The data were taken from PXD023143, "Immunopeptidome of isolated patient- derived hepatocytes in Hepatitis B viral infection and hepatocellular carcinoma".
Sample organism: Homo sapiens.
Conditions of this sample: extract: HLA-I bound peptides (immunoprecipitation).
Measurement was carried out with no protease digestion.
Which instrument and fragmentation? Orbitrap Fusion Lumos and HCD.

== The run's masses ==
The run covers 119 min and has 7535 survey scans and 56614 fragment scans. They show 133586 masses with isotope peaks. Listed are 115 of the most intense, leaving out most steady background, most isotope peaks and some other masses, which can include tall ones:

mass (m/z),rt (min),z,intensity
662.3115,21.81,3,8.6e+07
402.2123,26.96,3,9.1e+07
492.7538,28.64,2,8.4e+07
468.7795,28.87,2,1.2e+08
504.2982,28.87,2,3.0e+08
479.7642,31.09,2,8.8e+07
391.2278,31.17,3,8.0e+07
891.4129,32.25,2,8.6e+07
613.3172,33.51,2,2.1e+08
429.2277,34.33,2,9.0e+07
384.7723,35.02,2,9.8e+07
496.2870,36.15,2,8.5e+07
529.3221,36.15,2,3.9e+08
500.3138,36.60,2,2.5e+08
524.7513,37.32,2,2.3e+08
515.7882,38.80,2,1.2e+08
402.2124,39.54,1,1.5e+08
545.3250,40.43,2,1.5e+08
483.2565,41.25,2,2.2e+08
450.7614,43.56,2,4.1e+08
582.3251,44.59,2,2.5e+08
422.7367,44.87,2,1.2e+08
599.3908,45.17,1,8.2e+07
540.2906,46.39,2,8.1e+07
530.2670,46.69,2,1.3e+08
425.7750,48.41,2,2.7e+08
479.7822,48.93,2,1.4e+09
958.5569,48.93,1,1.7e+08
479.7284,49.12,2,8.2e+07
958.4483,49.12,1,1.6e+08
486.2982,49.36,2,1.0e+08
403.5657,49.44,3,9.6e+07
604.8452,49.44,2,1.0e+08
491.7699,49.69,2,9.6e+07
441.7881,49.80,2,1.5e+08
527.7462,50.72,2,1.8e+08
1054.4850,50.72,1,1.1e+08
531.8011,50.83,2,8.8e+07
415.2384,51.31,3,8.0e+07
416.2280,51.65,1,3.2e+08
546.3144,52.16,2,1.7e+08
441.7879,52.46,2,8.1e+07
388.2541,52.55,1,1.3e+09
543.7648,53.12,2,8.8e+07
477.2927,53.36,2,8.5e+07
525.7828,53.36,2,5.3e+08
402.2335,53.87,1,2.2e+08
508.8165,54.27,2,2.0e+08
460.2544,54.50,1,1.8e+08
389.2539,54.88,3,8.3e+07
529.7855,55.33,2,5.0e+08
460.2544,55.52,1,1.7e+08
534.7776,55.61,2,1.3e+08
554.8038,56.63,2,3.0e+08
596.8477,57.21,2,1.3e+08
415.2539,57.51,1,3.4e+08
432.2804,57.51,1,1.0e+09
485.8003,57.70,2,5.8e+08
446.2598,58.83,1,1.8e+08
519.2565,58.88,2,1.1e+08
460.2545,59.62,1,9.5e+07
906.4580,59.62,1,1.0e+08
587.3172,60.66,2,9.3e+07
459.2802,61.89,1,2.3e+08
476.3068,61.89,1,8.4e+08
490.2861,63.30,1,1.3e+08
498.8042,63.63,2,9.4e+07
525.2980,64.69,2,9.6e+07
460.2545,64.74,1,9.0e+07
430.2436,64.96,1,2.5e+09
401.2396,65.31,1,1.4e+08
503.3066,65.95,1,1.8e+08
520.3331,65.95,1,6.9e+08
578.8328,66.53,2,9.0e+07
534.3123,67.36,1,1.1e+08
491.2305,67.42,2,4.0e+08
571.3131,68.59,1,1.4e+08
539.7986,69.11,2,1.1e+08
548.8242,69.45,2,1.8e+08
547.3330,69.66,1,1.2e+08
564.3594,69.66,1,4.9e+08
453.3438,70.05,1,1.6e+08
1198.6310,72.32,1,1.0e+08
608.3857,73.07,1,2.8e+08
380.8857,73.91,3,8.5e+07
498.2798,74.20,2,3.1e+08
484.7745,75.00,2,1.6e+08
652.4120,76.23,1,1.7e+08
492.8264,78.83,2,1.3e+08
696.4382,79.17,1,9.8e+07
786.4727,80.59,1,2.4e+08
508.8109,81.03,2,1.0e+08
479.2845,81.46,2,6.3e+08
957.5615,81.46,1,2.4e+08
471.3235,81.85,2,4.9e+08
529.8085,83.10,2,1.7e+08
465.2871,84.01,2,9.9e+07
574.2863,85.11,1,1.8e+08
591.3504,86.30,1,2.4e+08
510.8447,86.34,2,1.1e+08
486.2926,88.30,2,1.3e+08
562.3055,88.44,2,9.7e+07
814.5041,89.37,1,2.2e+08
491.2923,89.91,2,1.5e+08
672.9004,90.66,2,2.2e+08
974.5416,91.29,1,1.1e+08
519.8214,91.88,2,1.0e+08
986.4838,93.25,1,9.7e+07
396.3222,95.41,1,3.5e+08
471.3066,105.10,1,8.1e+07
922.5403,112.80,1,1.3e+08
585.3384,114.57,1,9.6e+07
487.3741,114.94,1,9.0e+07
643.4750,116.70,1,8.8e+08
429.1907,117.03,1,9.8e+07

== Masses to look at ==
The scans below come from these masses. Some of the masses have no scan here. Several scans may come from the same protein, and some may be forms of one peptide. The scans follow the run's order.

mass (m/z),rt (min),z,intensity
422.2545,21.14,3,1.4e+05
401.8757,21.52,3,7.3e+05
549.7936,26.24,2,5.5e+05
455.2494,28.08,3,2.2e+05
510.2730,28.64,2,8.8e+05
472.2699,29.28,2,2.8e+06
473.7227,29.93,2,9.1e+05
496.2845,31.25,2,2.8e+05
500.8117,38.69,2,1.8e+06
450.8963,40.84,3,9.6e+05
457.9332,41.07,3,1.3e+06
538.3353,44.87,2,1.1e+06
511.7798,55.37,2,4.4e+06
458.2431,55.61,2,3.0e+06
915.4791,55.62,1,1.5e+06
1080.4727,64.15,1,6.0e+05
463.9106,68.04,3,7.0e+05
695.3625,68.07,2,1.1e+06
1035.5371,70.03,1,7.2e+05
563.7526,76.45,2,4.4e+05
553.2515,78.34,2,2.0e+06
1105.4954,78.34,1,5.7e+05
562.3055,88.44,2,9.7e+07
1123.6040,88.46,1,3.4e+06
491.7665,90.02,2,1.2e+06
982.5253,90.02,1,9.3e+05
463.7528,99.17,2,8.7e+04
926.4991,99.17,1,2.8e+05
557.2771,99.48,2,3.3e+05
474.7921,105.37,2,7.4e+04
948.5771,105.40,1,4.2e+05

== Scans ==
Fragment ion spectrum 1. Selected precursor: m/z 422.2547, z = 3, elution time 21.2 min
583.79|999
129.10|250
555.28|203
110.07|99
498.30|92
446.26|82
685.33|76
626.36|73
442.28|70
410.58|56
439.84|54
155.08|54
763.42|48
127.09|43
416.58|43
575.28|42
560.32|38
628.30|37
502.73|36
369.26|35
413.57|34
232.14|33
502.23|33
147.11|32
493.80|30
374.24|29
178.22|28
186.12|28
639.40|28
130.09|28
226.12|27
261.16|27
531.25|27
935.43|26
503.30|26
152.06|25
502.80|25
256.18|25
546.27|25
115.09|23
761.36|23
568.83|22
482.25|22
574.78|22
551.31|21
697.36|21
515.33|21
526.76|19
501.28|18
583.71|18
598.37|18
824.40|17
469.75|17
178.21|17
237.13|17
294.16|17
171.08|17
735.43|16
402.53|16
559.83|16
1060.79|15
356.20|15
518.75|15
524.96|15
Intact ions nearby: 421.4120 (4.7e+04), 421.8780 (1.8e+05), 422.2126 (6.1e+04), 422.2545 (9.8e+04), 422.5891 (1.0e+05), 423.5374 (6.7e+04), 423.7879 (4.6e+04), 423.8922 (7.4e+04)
Ranked matches:
#1 RVLEQHKLNK (very high)
Matched peaks:
- y1+, 147.11
- y2+, 261.16
- y3+, 374.24
- y5+, 639.40
- b2+, 256.18
- b3+, 369.26
- b4+, 498.30
- b5+, 626.36
- b6+, 763.42
- b7++, 446.26
- b8++, 502.80
- b9++, 559.83
- y1-H2O+, 129.10
- y1-NH3+, 130.09
- b8-H2O++, 493.80
- b9-NH3++, 551.31
- a5+, 598.37
- a6+, 735.43
- parent-NH3+++, 416.58
- imm. H, 110.07
- b8++ iso1, 503.30

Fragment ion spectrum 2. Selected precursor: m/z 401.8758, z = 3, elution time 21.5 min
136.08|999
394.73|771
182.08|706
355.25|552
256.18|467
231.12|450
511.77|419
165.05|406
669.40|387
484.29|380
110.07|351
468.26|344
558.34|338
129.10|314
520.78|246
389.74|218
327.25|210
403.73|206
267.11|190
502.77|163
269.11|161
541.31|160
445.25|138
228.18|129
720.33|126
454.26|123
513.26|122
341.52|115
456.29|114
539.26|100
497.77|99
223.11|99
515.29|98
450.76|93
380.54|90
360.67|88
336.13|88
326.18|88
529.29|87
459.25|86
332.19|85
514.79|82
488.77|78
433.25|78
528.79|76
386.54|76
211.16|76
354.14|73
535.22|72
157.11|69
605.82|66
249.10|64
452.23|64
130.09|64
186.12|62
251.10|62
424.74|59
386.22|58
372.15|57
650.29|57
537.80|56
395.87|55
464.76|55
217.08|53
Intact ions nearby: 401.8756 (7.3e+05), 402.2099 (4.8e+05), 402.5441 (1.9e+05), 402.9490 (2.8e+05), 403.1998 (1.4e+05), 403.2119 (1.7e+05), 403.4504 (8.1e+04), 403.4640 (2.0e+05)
Ranked matches:
#1 RVVEGKHESY (very high)
Matched peaks:
- y1+, 182.08
- y2+, 269.11
- y4+, 535.22
- y6+, 720.33
- y6++, 360.67
- b2+, 256.18
- b3+, 355.25
- b4+, 484.29
- b5+, 541.31
- b6+, 669.40
- b7++, 403.73
- b8++, 468.26
- b9++, 511.77
- y2-H2O+, 251.10
- b7-H2O++, 394.73
- b8-H2O++, 459.25
- b9-H2O++, 502.77
- a2+, 228.18
- a3+, 327.25
- a4+, 456.29
- parent-H2O+++, 395.87
- int GK, 186.12
- int ES, 217.08
- int HE-H2O, 249.10
- int HE, 267.11
- int HES-H2O, 336.13
- int HES, 354.14
- int EGKH, 452.23
- imm. H, 110.07
- imm. Y, 136.08

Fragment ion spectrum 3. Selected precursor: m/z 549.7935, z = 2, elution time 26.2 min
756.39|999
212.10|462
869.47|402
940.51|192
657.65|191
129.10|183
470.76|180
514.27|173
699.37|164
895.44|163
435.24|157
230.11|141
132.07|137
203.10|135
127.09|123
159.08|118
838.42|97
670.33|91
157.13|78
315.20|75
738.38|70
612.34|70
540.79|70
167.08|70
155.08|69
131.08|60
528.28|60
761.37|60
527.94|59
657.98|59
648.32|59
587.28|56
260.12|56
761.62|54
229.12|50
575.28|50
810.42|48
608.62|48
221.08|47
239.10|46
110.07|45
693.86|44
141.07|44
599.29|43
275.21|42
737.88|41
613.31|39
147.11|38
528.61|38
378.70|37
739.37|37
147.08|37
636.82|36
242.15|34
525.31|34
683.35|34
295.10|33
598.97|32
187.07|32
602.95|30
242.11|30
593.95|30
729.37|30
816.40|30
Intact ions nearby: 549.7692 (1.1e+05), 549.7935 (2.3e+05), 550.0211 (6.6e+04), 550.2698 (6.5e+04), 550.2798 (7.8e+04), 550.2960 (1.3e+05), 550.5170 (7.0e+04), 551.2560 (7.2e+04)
Ranked matches:
#1 ASALGSSSYKK (very high)
Matched peaks:
- y1+, 147.11
- y2+, 275.21
- y4+, 525.31
- y5+, 612.34
- y6+, 699.37
- y7+, 756.39
- y7++, 378.70
- y8+, 869.47
- y8++, 435.24
- y9+, 940.51
- y9++, 470.76
- y10++, 514.27
- b2+, 159.08
- b3+, 230.11
- y1-H2O+, 129.10
- y7-H2O+, 738.38
- y7-NH3+, 739.37
- b2-H2O+, 141.07
- b3-H2O+, 212.10
- a2+, 131.08
- parent-H2O++, 540.79
- int ALG, 242.15

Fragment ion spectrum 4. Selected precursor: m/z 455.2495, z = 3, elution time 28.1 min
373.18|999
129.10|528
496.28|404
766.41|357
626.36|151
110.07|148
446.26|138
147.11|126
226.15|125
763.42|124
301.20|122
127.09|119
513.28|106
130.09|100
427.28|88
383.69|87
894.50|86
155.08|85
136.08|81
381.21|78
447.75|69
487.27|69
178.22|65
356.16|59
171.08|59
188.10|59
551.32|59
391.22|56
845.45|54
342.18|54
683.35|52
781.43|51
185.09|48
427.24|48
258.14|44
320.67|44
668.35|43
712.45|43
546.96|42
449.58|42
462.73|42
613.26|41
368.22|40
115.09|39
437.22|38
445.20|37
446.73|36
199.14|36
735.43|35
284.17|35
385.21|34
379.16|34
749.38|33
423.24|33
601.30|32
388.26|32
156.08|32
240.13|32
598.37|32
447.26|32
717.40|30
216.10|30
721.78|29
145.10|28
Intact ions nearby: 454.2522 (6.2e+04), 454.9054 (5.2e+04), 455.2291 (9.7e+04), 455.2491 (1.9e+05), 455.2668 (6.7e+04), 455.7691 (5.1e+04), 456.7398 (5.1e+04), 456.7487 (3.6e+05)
Ranked matches:
#1 RTDPKSQYLQK (very high)
Matched peaks:
- y1+, 147.11
- y3+, 388.26
- y4+, 551.32
- y6+, 766.41
- y7+, 894.50
- y7++, 447.75
- y8++, 496.28
- b3+, 373.18
- y1-H2O+, 129.10
- y1-NH3+, 130.09
- y2-NH3+, 258.14
- y6-NH3+, 749.38
- y8-H2O++, 487.27
- b3-NH3+, 356.16
- parent-NH3+++, 449.58
- int SQ-CO, 188.10
- int SQ, 216.10
- int PK, 226.15
- int SQY, 379.16
- int PKSQYL, 717.40
- imm. Y, 136.08

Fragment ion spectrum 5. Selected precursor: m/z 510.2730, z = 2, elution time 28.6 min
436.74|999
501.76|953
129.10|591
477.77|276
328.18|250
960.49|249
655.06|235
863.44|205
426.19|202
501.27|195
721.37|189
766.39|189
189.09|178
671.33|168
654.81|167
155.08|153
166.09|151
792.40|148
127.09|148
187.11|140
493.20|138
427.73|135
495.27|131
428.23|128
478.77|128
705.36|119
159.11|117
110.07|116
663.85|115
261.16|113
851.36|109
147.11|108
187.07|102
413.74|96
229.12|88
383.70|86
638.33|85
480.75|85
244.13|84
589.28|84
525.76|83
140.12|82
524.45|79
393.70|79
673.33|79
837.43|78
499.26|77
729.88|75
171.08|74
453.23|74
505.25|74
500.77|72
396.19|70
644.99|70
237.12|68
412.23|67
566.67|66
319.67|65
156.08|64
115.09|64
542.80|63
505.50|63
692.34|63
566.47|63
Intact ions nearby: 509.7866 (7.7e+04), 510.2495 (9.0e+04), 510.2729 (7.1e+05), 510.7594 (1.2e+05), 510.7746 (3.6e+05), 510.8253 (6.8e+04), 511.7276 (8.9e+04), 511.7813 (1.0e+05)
Ranked matches:
#1 RASPSRQAF (very high)
Matched peaks:
- y1+, 166.09
- y2+, 237.12
- y6+, 705.36
- y7+, 792.40
- y8+, 863.44
- b4+, 412.23
- b5+, 499.26
- b6++, 328.18
- b8++, 427.73
- b6-NH3+, 638.33
- b6-NH3++, 319.67
- b7-NH3+, 766.39
- b7-NH3++, 383.70
- b8-NH3+, 837.43
- parent-H2O++, 501.27
- parent-NH3++, 501.76
- int SPSR, 428.23

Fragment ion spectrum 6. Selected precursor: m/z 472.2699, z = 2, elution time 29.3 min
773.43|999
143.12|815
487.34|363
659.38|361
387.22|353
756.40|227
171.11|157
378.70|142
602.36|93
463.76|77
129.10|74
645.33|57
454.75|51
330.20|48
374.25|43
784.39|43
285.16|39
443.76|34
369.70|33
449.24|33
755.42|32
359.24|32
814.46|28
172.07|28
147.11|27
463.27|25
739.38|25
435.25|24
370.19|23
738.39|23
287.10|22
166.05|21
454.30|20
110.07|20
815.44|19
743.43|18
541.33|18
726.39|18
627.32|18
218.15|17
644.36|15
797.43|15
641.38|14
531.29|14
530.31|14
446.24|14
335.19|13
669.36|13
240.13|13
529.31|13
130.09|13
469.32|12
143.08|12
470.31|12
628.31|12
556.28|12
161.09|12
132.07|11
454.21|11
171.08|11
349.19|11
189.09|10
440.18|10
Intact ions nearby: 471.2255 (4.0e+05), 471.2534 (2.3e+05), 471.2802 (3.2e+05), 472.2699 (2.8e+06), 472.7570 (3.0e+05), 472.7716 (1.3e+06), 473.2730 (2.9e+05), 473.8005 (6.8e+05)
Ranked matches:
#1 GINGDIRAK (very high)
Matched peaks:
- y1+, 147.11
- y2+, 218.15
- y3+, 374.25
- y4+, 487.34
- y5+, 602.36
- y6+, 659.38
- y6++, 330.20
- y7+, 773.43
- y7++, 387.22
- y8++, 443.76
- b2+, 171.11
- b3+, 285.16
- b7+, 726.39
- b8+, 797.43
- y1-H2O+, 129.10
- y1-NH3+, 130.09
- y4-H2O+, 469.32
- y4-NH3+, 470.31
- y6-H2O+, 641.38
- y7-H2O+, 755.42
- y7-NH3+, 756.40
- y7-NH3++, 378.70
- y8-NH3++, 435.25
- b5-NH3+, 440.18
- a2+, 143.12
- parent-H2O++, 463.27
- parent-NH3++, 463.76
- int NG, 172.07
- int NGD, 287.10

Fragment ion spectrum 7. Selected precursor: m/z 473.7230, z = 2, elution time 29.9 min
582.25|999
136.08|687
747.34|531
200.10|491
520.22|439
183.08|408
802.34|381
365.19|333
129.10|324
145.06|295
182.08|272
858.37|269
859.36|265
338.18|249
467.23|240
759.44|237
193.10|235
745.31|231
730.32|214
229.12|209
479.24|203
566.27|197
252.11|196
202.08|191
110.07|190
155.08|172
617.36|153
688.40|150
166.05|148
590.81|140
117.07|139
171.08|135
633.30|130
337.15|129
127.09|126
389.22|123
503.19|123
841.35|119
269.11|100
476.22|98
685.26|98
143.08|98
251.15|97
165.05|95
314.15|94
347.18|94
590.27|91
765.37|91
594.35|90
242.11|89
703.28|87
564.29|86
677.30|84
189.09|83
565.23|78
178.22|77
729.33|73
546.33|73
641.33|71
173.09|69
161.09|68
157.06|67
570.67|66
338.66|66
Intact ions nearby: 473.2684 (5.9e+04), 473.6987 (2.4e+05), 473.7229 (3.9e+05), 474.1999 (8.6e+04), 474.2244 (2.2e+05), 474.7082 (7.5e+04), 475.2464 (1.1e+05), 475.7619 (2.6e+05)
Ranked matches:
#1 AQNLHNSY (very high)
Matched peaks:
- y1+, 182.08
- y2+, 269.11
- y4+, 520.22
- y5+, 633.30
- y6+, 747.34
- b2+, 200.10
- b3+, 314.15
- b5+, 564.29
- b7+, 765.37
- y4-NH3+, 503.19
- y6-H2O+, 729.33
- y6-NH3+, 730.32
- y7-NH3+, 858.37
- b2-NH3+, 183.08
- int NLH, 365.19
- int NLHN, 479.24
- imm. H, 110.07
- imm. Y, 136.08

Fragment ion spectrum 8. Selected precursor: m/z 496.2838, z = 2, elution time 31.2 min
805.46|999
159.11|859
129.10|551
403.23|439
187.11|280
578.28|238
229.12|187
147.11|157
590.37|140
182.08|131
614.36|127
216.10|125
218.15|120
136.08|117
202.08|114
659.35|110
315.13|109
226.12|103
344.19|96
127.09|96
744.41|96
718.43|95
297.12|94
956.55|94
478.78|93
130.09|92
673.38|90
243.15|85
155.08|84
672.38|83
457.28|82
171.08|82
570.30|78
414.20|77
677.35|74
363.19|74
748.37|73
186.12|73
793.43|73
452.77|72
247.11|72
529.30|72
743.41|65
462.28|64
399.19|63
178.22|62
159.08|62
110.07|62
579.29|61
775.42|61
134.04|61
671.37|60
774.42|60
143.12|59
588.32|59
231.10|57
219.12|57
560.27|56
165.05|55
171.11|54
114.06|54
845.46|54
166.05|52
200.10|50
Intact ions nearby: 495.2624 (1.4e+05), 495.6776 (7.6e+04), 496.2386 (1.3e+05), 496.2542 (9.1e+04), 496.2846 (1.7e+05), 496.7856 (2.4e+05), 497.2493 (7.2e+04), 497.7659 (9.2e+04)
Ranked matches:
#1 SVSQKLMAK (very high)
Matched peaks:
- y1+, 147.11
- y2+, 218.15
- y4+, 462.28
- y5+, 590.37
- y6+, 718.43
- y7+, 805.46
- y7++, 403.23
- y8++, 452.77
- b2+, 187.11
- b7+, 774.42
- b8+, 845.46
- y1-H2O+, 129.10
- y1-NH3+, 130.09
- a2+, 159.11
- int SQ, 216.10
- int SQK, 344.19
- int SQKL, 457.28

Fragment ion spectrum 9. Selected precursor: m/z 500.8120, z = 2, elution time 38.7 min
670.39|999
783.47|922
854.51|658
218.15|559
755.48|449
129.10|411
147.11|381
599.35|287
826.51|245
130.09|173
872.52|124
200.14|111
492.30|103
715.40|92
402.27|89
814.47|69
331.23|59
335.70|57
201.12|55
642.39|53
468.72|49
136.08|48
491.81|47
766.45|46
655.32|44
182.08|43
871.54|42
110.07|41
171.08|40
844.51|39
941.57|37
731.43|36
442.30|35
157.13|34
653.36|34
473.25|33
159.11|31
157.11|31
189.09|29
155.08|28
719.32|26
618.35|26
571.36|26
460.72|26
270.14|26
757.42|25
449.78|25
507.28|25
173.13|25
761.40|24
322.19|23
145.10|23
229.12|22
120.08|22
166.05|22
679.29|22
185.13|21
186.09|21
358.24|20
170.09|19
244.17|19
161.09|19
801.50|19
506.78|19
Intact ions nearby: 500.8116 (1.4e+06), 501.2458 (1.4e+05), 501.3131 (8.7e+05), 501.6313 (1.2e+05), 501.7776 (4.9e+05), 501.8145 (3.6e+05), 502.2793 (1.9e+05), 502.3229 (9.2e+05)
Ranked matches:
#1 RIISEAIAK (very high)
Matched peaks:
- y1+, 147.11
- y2+, 218.15
- y3+, 331.23
- y4+, 402.27
- y6+, 618.35
- y7+, 731.43
- y8+, 844.51
- b5+, 599.35
- b6+, 670.39
- b6++, 335.70
- b7+, 783.47
- b8+, 854.51
- y1-H2O+, 129.10
- y1-NH3+, 130.09
- y2-H2O+, 200.14
- y2-NH3+, 201.12
- b6-NH3+, 653.36
- b7-NH3+, 766.45
- a5+, 571.36
- a6+, 642.39
- a7+, 755.48
- a8+, 826.51
- parent-H2O++, 491.81
- parent-NH3++, 492.30
- int AI-CO, 157.13
- int AI, 185.13

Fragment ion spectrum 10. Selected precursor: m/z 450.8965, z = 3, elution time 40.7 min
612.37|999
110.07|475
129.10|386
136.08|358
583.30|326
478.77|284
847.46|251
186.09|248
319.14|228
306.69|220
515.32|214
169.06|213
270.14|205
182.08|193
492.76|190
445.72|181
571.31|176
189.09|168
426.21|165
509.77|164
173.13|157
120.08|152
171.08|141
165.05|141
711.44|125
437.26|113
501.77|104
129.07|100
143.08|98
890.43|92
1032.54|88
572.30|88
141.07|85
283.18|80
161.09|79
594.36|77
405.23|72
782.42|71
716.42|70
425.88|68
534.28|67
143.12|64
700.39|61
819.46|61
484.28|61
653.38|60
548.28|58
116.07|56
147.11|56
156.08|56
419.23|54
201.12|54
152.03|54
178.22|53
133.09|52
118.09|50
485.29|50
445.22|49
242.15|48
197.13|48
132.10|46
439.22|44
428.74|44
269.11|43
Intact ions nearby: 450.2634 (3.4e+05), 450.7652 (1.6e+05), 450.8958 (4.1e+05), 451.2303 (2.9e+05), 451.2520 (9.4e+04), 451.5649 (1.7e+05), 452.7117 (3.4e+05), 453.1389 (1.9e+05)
Ranked matches:
#1 GQFKGRNIMHY (very high)
Matched peaks:
- y1+, 182.08
- y2+, 319.14
- y7+, 890.43
- y7++, 445.72
- y8++, 509.77
- y9++, 583.30
- b2+, 186.09
- b9+, 1032.54
- b2-NH3+, 169.06
- parent-NH3+++, 445.22
- imm. H, 110.07
- imm. F, 120.08
- imm. Y, 136.08

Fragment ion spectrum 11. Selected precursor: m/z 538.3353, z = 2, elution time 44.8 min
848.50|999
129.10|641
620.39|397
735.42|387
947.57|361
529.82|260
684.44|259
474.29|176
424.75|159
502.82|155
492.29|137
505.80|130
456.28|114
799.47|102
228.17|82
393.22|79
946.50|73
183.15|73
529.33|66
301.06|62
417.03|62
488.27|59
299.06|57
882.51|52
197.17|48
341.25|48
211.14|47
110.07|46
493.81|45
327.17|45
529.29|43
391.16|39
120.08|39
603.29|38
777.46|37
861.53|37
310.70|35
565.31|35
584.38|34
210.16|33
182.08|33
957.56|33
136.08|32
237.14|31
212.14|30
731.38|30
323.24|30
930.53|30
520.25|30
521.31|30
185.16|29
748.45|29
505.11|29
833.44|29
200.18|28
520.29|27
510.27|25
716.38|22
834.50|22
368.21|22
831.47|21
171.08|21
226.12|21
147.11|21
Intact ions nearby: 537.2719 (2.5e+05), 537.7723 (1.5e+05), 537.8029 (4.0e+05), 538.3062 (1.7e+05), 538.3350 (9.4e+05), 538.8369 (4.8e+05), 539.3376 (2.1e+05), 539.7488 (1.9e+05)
Ranked matches:
#1 KVLDKVFRA (very high)
Matched peaks:
- y3+, 393.22
- y4+, 492.29
- y5+, 620.39
- y5++, 310.70
- y6+, 735.42
- y6++, 368.21
- y7+, 848.50
- y7++, 424.75
- y8+, 947.57
- y8++, 474.29
- b2+, 228.17
- b3+, 341.25
- b4+, 456.28
- b5+, 584.38
- b8++, 493.81
- y7-NH3+, 831.47
- b2-H2O+, 210.16
- b2-NH3+, 211.14
- b3-H2O+, 323.24
- a2+, 200.18
- parent-H2O++, 529.33
- parent-NH3++, 529.82
- imm. F, 120.08

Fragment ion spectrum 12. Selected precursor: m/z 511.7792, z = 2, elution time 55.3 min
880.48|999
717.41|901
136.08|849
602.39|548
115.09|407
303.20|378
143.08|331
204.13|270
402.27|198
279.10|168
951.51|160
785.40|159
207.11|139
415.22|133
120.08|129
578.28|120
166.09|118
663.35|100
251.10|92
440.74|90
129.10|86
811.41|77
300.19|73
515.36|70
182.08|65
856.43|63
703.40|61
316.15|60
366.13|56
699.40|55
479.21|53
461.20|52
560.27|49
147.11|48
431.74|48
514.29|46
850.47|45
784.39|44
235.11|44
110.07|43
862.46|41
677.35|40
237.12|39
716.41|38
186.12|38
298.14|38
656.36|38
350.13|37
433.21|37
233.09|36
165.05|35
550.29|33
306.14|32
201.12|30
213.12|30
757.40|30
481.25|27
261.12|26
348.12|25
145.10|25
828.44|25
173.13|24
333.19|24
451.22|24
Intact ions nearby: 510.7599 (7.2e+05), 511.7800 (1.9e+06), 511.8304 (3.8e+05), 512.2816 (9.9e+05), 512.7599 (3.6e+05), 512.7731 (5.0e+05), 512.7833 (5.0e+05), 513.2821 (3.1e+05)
Ranked matches:
#1 AAYDSLVVGK (very high)
Matched peaks:
- y1+, 147.11
- y2+, 204.13
- y3+, 303.20
- y4+, 402.27
- y5+, 515.36
- y6+, 602.39
- y7+, 717.41
- y8+, 880.48
- y8++, 440.74
- y9+, 951.51
- b2+, 143.08
- b3+, 306.14
- y1-H2O+, 129.10
- y2-H2O+, 186.12
- y7-H2O+, 699.40
- y8-H2O+, 862.46
- y8-H2O++, 431.74
- a2+, 115.09
- int SL-CO, 173.13
- int SL, 201.12
- int AY-CO, 207.11
- int AY, 235.11
- int YD-CO, 251.10
- int YD, 279.10
- int DSL-H2O, 298.14
- int SLV, 300.19
- int DSL, 316.15
- int YDS-H2O, 348.12
- int AYD, 350.13
- int YDS, 366.13
- int DSLV, 415.22
- int YDSL, 479.21
- imm. Y, 136.08

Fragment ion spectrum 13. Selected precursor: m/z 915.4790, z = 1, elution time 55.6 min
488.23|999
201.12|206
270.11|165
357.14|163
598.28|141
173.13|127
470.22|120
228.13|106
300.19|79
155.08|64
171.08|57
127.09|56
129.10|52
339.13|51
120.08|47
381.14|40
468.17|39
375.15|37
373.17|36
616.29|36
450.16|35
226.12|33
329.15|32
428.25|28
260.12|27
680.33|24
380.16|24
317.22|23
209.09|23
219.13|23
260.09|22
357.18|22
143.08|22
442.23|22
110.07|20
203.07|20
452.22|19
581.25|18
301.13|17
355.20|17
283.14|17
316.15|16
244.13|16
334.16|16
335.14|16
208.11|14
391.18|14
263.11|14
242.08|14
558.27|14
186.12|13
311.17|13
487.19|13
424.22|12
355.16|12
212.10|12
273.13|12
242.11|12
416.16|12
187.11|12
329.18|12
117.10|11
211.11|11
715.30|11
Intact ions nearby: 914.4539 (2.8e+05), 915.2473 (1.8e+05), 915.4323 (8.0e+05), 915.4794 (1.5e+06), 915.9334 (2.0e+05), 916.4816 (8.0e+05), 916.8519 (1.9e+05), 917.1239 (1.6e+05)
Ranked matches:
#1 TVVQPGDSL (very high)
Matched peaks:
- y2+, 219.13
- y3+, 334.16
- y4+, 391.18
- y5+, 488.23
- y6+, 616.29
- b2+, 201.12
- b3+, 300.19
- b4+, 428.25
- y3-H2O+, 316.15
- y4-H2O+, 373.17
- y5-H2O+, 470.22
- y6-H2O+, 598.28
- b7-NH3+, 680.33
- a2+, 173.13
- int PG-CO, 127.09
- int PG, 155.08
- int DS, 203.07
- int QP, 226.12
- int VQ, 228.13
- int GDS-H2O, 242.08
- int GDS, 260.09
- int PGD, 270.11
- int QPG, 283.14
- int PGDS, 357.14

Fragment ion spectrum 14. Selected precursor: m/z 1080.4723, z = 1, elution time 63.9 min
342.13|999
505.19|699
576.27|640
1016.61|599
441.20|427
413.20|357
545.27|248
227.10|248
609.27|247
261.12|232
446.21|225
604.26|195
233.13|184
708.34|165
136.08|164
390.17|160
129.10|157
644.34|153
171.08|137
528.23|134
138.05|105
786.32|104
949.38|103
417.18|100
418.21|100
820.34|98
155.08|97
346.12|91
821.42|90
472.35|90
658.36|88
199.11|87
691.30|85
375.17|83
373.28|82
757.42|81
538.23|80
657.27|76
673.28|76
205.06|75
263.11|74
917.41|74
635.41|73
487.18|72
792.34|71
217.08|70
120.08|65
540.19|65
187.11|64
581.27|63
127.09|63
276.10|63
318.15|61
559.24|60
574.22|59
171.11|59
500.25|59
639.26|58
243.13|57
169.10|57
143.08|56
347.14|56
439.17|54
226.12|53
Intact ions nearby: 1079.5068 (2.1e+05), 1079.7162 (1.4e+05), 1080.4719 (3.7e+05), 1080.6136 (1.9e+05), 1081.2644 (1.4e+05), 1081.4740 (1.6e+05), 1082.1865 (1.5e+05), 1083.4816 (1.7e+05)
Ranked matches:
#1 YPEDVSEEL (very high)
Matched peaks:
- y8+, 917.41
- b2+, 261.12
- b3+, 390.17
- b4+, 505.19
- b5+, 604.26
- b6+, 691.30
- b7+, 820.34
- b8+, 949.38
- y2-H2O+, 243.13
- b4-H2O+, 487.18
- b6-H2O+, 673.28
- a2+, 233.13
- a5+, 576.27
- a7+, 792.34
- int PED, 342.13
- int SEE, 346.12
- int PEDV, 441.20
- int PEDVS, 528.23
- int PEDVSE, 657.27
- imm. Y, 136.08

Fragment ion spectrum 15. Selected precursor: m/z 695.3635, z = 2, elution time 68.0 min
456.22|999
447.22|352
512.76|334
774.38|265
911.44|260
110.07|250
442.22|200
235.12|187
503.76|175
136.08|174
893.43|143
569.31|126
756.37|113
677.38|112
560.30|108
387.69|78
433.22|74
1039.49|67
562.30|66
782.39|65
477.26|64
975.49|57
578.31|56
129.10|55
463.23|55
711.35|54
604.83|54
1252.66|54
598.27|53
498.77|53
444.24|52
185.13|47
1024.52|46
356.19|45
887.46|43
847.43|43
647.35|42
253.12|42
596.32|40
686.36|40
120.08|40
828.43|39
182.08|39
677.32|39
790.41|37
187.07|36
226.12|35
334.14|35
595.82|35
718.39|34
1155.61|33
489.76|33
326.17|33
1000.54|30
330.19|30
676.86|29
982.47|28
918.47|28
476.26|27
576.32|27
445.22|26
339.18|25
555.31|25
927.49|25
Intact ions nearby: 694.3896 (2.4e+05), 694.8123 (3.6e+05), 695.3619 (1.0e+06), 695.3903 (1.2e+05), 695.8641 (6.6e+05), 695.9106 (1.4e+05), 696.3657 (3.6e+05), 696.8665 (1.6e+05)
Ranked matches:
#1 HPLDVPDHIIAY (very high)
Matched peaks:
- y1+, 182.08
- y2+, 253.12
- y7+, 828.43
- y8+, 927.49
- y10+, 1155.61
- y10++, 578.31
- y11+, 1252.66
- b2+, 235.12
- b4+, 463.23
- b5+, 562.30
- b7+, 774.38
- b7++, 387.69
- b8+, 911.44
- b8++, 456.22
- b9+, 1024.52
- b9++, 512.76
- b10++, 569.31
- b11++, 604.83
- b3-H2O+, 330.19
- b4-H2O+, 445.22
- b7-H2O+, 756.37
- b8-H2O+, 893.43
- b8-H2O++, 447.22
- b9-H2O++, 503.76
- b10-H2O++, 560.30
- b11-H2O++, 595.82
- parent-H2O++, 686.36
- int IA, 185.13
- int PLD, 326.17
- int PDHII, 576.32
- int PDHIIA, 647.35
- imm. H, 110.07
- imm. Y, 136.08
- b11-H2O++ iso1, 596.32

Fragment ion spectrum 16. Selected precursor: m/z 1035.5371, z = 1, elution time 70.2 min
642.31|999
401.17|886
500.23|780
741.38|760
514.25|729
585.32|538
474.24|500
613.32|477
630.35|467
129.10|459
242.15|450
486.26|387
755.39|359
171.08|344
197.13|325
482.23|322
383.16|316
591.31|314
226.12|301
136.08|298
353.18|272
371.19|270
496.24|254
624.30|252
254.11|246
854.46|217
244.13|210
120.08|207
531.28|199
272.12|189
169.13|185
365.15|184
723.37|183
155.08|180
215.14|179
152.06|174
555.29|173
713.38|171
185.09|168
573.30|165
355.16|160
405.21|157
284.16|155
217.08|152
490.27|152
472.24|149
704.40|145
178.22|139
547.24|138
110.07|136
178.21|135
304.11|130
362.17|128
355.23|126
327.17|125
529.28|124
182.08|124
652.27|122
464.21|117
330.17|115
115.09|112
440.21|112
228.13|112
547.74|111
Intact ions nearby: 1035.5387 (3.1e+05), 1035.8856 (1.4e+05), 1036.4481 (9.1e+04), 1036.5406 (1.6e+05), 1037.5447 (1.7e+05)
Ranked matches:
#1 VPSSELQIY (very high)
Matched peaks:
- y1+, 182.08
- b2+, 197.13
- b3+, 284.16
- b4+, 371.19
- b5+, 500.23
- b6+, 613.32
- b7+, 741.38
- b8+, 854.46
- y3-H2O+, 405.21
- b4-H2O+, 353.18
- b5-H2O+, 482.23
- b7-H2O+, 723.37
- a2+, 169.13
- a5+, 472.24
- a6+, 585.32
- a7+, 713.38
- int PSS-H2O, 254.11
- int PSS, 272.12
- int SSE, 304.11
- int SEL, 330.17
- int LQI, 355.23
- int PSSE, 401.17
- int PSSEL, 514.25
- int PSSELQ, 642.31
- imm. Y, 136.08

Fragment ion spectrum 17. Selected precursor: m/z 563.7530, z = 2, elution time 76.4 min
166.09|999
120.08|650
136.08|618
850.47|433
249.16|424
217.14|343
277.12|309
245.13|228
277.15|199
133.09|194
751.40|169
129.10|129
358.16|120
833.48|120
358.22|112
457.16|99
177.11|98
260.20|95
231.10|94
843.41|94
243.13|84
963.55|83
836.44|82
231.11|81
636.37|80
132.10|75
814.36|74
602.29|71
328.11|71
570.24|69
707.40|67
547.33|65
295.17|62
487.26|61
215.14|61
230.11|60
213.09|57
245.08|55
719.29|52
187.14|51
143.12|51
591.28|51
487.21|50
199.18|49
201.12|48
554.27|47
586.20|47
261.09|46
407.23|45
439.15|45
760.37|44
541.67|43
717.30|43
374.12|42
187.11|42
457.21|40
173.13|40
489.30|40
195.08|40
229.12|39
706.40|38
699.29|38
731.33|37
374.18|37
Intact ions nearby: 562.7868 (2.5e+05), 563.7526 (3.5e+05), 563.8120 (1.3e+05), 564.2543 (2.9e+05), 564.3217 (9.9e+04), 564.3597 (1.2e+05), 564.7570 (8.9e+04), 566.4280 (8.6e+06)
Ranked matches:
#1 MIIEDETEF (very high)
Matched peaks:
- y1+, 166.09
- b2+, 245.13
- b3+, 358.22
- b4+, 487.26
- b5+, 602.29
- b6+, 731.33
- y2-H2O+, 277.12
- b7-H2O+, 814.36
- a2+, 217.14
- int IED, 358.16
- int EDE, 374.12
- int IEDE, 487.21
- imm. F, 120.08

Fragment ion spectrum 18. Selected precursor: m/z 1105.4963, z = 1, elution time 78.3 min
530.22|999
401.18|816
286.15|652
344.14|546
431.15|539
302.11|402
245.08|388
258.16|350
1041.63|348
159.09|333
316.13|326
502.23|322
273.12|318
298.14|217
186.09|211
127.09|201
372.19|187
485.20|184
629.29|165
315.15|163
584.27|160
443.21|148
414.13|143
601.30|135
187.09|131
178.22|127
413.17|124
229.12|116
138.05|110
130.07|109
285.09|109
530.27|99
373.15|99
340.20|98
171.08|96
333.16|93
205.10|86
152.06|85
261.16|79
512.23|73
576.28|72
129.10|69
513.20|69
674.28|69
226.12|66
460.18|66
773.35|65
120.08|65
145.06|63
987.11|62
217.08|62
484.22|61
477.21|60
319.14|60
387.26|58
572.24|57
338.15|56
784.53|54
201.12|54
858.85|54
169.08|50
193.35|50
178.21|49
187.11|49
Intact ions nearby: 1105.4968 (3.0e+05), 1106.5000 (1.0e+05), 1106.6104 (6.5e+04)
Ranked matches:
#1 VWDEVSGQW (very high)
Matched peaks:
- y1+, 205.10
- y2+, 333.16
- y4+, 477.21
- y5+, 576.28
- b2+, 286.15
- b3+, 401.18
- b4+, 530.22
- b5+, 629.29
- b7+, 773.35
- y1-H2O+, 187.09
- y2-H2O+, 315.15
- y4-NH3+, 460.18
- a2+, 258.16
- a4+, 502.23
- a5+, 601.30
- int SGQ, 273.12
- int DEV, 344.14
- int VSGQ, 372.19
- int WDE, 431.15
- imm. W, 159.09

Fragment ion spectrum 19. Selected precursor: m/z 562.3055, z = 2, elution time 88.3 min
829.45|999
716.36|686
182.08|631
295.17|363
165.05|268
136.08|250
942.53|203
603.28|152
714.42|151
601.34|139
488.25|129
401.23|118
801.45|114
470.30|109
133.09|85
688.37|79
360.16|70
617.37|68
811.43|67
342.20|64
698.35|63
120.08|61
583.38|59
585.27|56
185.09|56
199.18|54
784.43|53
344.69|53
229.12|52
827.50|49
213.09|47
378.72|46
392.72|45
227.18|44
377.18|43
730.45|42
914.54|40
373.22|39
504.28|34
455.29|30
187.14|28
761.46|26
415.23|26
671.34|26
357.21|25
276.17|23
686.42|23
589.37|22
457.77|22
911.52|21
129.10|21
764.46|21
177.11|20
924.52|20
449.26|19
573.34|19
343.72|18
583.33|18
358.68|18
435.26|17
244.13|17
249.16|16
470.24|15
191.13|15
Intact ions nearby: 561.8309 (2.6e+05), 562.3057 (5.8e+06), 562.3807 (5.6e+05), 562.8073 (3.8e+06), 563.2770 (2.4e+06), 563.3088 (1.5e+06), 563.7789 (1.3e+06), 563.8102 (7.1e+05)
Ranked matches:
#1 DPFKDIILY (very high)
Matched peaks:
- y1+, 182.08
- y2+, 295.17
- y6+, 764.46
- y7+, 911.52
- b2+, 213.09
- b3+, 360.16
- b4+, 488.25
- b5+, 603.28
- b6+, 716.36
- b6++, 358.68
- b7+, 829.45
- b7++, 415.23
- b8+, 942.53
- b4-H2O+, 470.24
- b5-H2O+, 585.27
- b6-H2O+, 698.35
- b7-H2O+, 811.43
- b8-H2O+, 924.52
- a2+, 185.09
- a6+, 688.37
- a7+, 801.45
- a8+, 914.54
- int II-CO, 199.18
- int II, 227.18
- int DI, 229.12
- int KD, 244.13
- int FK, 276.17
- int DII, 342.20
- int KDI, 357.21
- int PFK, 373.22
- int DIIL, 455.29
- int KDII, 470.30
- int FKDI, 504.28
- int PFKDI, 601.34
- int PFKDII, 714.42
- imm. F, 120.08
- imm. Y, 136.08

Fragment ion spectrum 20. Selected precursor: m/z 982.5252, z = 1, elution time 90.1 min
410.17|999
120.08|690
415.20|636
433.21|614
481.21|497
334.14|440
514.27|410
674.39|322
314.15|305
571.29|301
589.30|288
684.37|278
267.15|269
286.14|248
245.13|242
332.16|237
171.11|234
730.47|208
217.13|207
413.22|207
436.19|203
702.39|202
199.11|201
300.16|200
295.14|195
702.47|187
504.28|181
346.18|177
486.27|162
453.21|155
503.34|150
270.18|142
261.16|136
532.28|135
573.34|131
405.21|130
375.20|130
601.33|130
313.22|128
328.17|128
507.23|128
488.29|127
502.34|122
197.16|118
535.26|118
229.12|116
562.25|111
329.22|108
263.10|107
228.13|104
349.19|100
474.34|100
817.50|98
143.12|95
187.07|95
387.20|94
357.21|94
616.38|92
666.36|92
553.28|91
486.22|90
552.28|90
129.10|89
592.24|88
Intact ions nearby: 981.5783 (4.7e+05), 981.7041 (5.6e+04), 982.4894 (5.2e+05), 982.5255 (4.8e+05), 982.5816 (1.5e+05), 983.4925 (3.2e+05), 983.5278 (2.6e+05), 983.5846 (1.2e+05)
Ranked matches:
#1 TPFSVGLVY (very high)
Matched peaks:
- b2+, 199.11
- b3+, 346.18
- b4+, 433.21
- b5+, 532.28
- b6+, 589.30
- b7+, 702.39
- b4-H2O+, 415.20
- b5-H2O+, 514.27
- b6-H2O+, 571.29
- b7-H2O+, 684.37
- a2+, 171.11
- a4+, 405.21
- a5+, 504.28
- a7+, 674.39
- int VGL, 270.18
- int PFS-H2O, 314.15
- int PFS, 332.16
- int SVGL, 357.21
- int PFSVGL, 601.33
- imm. F, 120.08

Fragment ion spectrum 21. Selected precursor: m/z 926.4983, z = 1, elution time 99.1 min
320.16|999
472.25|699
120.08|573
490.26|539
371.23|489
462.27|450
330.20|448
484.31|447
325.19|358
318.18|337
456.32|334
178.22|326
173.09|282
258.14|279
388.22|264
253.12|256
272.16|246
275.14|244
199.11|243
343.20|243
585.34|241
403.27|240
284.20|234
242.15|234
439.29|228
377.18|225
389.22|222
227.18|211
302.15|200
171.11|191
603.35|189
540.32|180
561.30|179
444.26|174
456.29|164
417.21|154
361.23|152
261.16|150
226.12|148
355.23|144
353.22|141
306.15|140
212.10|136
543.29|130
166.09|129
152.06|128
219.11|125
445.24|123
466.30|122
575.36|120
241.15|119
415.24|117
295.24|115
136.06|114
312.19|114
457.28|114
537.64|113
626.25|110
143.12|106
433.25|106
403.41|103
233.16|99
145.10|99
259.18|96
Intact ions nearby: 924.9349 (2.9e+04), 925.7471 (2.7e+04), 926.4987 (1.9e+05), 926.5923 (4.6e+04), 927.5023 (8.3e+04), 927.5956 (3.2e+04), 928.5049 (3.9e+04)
Ranked matches:
#1 TAFLGIASF (very high)
Matched peaks:
- y1+, 166.09
- y2+, 253.12
- b2+, 173.09
- b3+, 320.16
- b4+, 433.25
- b5+, 490.26
- b6+, 603.35
- y3-H2O+, 306.15
- b4-H2O+, 415.24
- b5-H2O+, 472.25
- b6-H2O+, 585.34
- a2+, 145.10
- a5+, 462.27
- a6+, 575.36
- int GIA, 242.15
- int IAS, 272.16
- int LGI, 284.20
- int FLG, 318.18
- int LGIA, 355.23
- int AFLG, 389.22
- imm. F, 120.08

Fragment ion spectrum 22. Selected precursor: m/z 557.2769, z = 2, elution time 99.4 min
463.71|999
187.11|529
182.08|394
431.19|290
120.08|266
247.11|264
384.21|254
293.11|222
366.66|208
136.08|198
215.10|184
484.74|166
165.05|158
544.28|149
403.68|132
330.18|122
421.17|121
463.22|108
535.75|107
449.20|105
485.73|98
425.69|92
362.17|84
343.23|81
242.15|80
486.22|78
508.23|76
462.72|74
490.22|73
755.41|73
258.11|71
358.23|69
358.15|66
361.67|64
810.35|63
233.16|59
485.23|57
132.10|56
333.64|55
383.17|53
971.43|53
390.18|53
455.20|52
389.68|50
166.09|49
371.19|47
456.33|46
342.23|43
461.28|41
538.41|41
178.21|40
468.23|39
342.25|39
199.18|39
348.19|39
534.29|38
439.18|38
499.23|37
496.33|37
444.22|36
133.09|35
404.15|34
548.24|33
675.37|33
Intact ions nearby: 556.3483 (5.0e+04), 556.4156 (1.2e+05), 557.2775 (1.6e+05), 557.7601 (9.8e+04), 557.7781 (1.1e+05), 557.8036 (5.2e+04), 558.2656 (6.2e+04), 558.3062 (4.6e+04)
Ranked matches:
#1 DVFSIIQEY (very high)
Matched peaks:
- y1+, 182.08
- y3+, 439.18
- b2+, 215.10
- b3+, 362.17
- b4+, 449.20
- b6+, 675.37
- y2-H2O+, 293.11
- y3-H2O+, 421.17
- b4-H2O+, 431.19
- b5-H2O+, 544.28
- a2+, 187.11
- int FSI-H2O, 330.18
- int FSI, 348.19
- int IQE, 371.19
- int FSII, 461.28
- imm. F, 120.08
- imm. Y, 136.08

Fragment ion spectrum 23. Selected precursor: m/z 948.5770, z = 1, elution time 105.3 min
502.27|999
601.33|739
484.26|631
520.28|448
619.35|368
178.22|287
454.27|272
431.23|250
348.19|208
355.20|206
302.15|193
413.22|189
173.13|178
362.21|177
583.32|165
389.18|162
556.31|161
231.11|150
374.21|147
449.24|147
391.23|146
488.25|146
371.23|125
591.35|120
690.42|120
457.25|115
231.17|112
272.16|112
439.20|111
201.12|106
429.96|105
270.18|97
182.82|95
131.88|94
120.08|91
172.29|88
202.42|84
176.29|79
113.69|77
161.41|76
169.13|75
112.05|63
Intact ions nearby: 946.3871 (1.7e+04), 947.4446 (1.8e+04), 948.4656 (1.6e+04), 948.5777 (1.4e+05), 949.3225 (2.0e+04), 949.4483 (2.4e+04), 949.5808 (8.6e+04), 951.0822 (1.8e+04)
Ranked matches:
#1 SLFTAVVLV (very high)
Matched peaks:
- y2+, 231.17
- b2+, 201.12
- b3+, 348.19
- b4+, 449.24
- b5+, 520.28
- b6+, 619.35
- b4-H2O+, 431.23
- b5-H2O+, 502.27
- b6-H2O+, 601.33
- a2+, 173.13
- a6+, 591.35
- int AVV, 270.18
- int TAV, 272.16
- int LFT, 362.21
- int TAVV, 371.23
- imm. F, 120.08

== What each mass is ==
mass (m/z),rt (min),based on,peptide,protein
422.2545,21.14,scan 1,RVLEQHKLNK,MSN
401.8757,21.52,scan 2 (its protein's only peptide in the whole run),RVVEGKHESY,CYTH4 (rests on one peptide)
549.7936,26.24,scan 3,ASALGSSSYKK,RBM19
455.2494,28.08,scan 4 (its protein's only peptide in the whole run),RTDPKSQYLQK,CYP4X1 (rests on one peptide)
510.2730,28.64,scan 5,RASPSRQAF,KIAA1217
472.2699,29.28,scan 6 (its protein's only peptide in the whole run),GINGDIRAK,HNF4A (rests on one peptide)
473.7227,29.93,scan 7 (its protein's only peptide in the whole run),AQNLHNSY,CCNG2 (rests on one peptide)
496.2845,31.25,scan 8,SVSQKLMAK,CMTR1
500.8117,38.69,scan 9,RIISEAIAK,CHD9
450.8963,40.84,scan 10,GQFKGRNIMHY,NR1D2
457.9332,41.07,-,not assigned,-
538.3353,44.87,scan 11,KVLDKVFRA,MIA3
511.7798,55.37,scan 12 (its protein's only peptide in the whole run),AAYDSLVVGK,CDC42EP1 (rests on one peptide)
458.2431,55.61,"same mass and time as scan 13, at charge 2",TVVQPGDSL,FRMD8
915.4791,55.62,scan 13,TVVQPGDSL,FRMD8
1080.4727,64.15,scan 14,YPEDVSEEL,MSN
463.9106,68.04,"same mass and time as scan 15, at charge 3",HPLDVPDHIIAY,KIAA1217
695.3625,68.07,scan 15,HPLDVPDHIIAY,KIAA1217
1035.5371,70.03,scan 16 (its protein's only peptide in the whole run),VPSSELQIY,SAP18 (rests on one peptide)
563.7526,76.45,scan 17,MIIEDETEF,CMTR1
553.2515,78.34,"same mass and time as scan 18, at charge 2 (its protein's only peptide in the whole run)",VWDEVSGQW,RRS1 (rests on one peptide)
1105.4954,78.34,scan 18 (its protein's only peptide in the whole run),VWDEVSGQW,RRS1 (rests on one peptide)
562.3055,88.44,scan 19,DPFKDIILY,BZW1
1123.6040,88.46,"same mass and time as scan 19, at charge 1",DPFKDIILY,BZW1
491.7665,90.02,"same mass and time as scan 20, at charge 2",TPFSVGLVY,CMTR1
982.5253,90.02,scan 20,TPFSVGLVY,CMTR1
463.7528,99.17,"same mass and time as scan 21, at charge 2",TAFLGIASF,MIA3
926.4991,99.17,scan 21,TAFLGIASF,MIA3
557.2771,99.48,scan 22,DVFSIIQEY,TRANK1
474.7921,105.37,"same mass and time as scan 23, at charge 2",SLFTAVVLV,NR1D2
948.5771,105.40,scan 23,SLFTAVVLV,NR1D2

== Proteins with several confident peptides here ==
- Scans 1 and 14: 2 peptides of Moesin (MSN, P26038). These scans cover residues 85-93 and 156-165 of its 577 residues.
- Scans 5 and 15: 2 peptides of Sickle tail protein homolog (KIAA1217, Q5T5P2). These scans cover residues 413-424 and 503-511 of its 1943 residues.
- Scans 8, 17 and 20: 3 peptides of Cap-specific mRNA (nucleoside-2'-O-)-methyltransferase 1 (CMTR1, Q8N1G2). These scans cover residues 89-97, 182-190 and 410-418 of its 835 residues.
- Scans 10 and 23: 2 peptides of Nuclear receptor subfamily 1 group D member 2 (NR1D2, Q14995). These scans cover residues 320-330 and 504-512 of its 579 residues.
- Scans 11 and 21: 2 peptides of Transport and Golgi organization protein 1 homolog (MIA3, Q5JRA6). These scans cover residues 973-981 and 1185-1193 of its 1907 residues.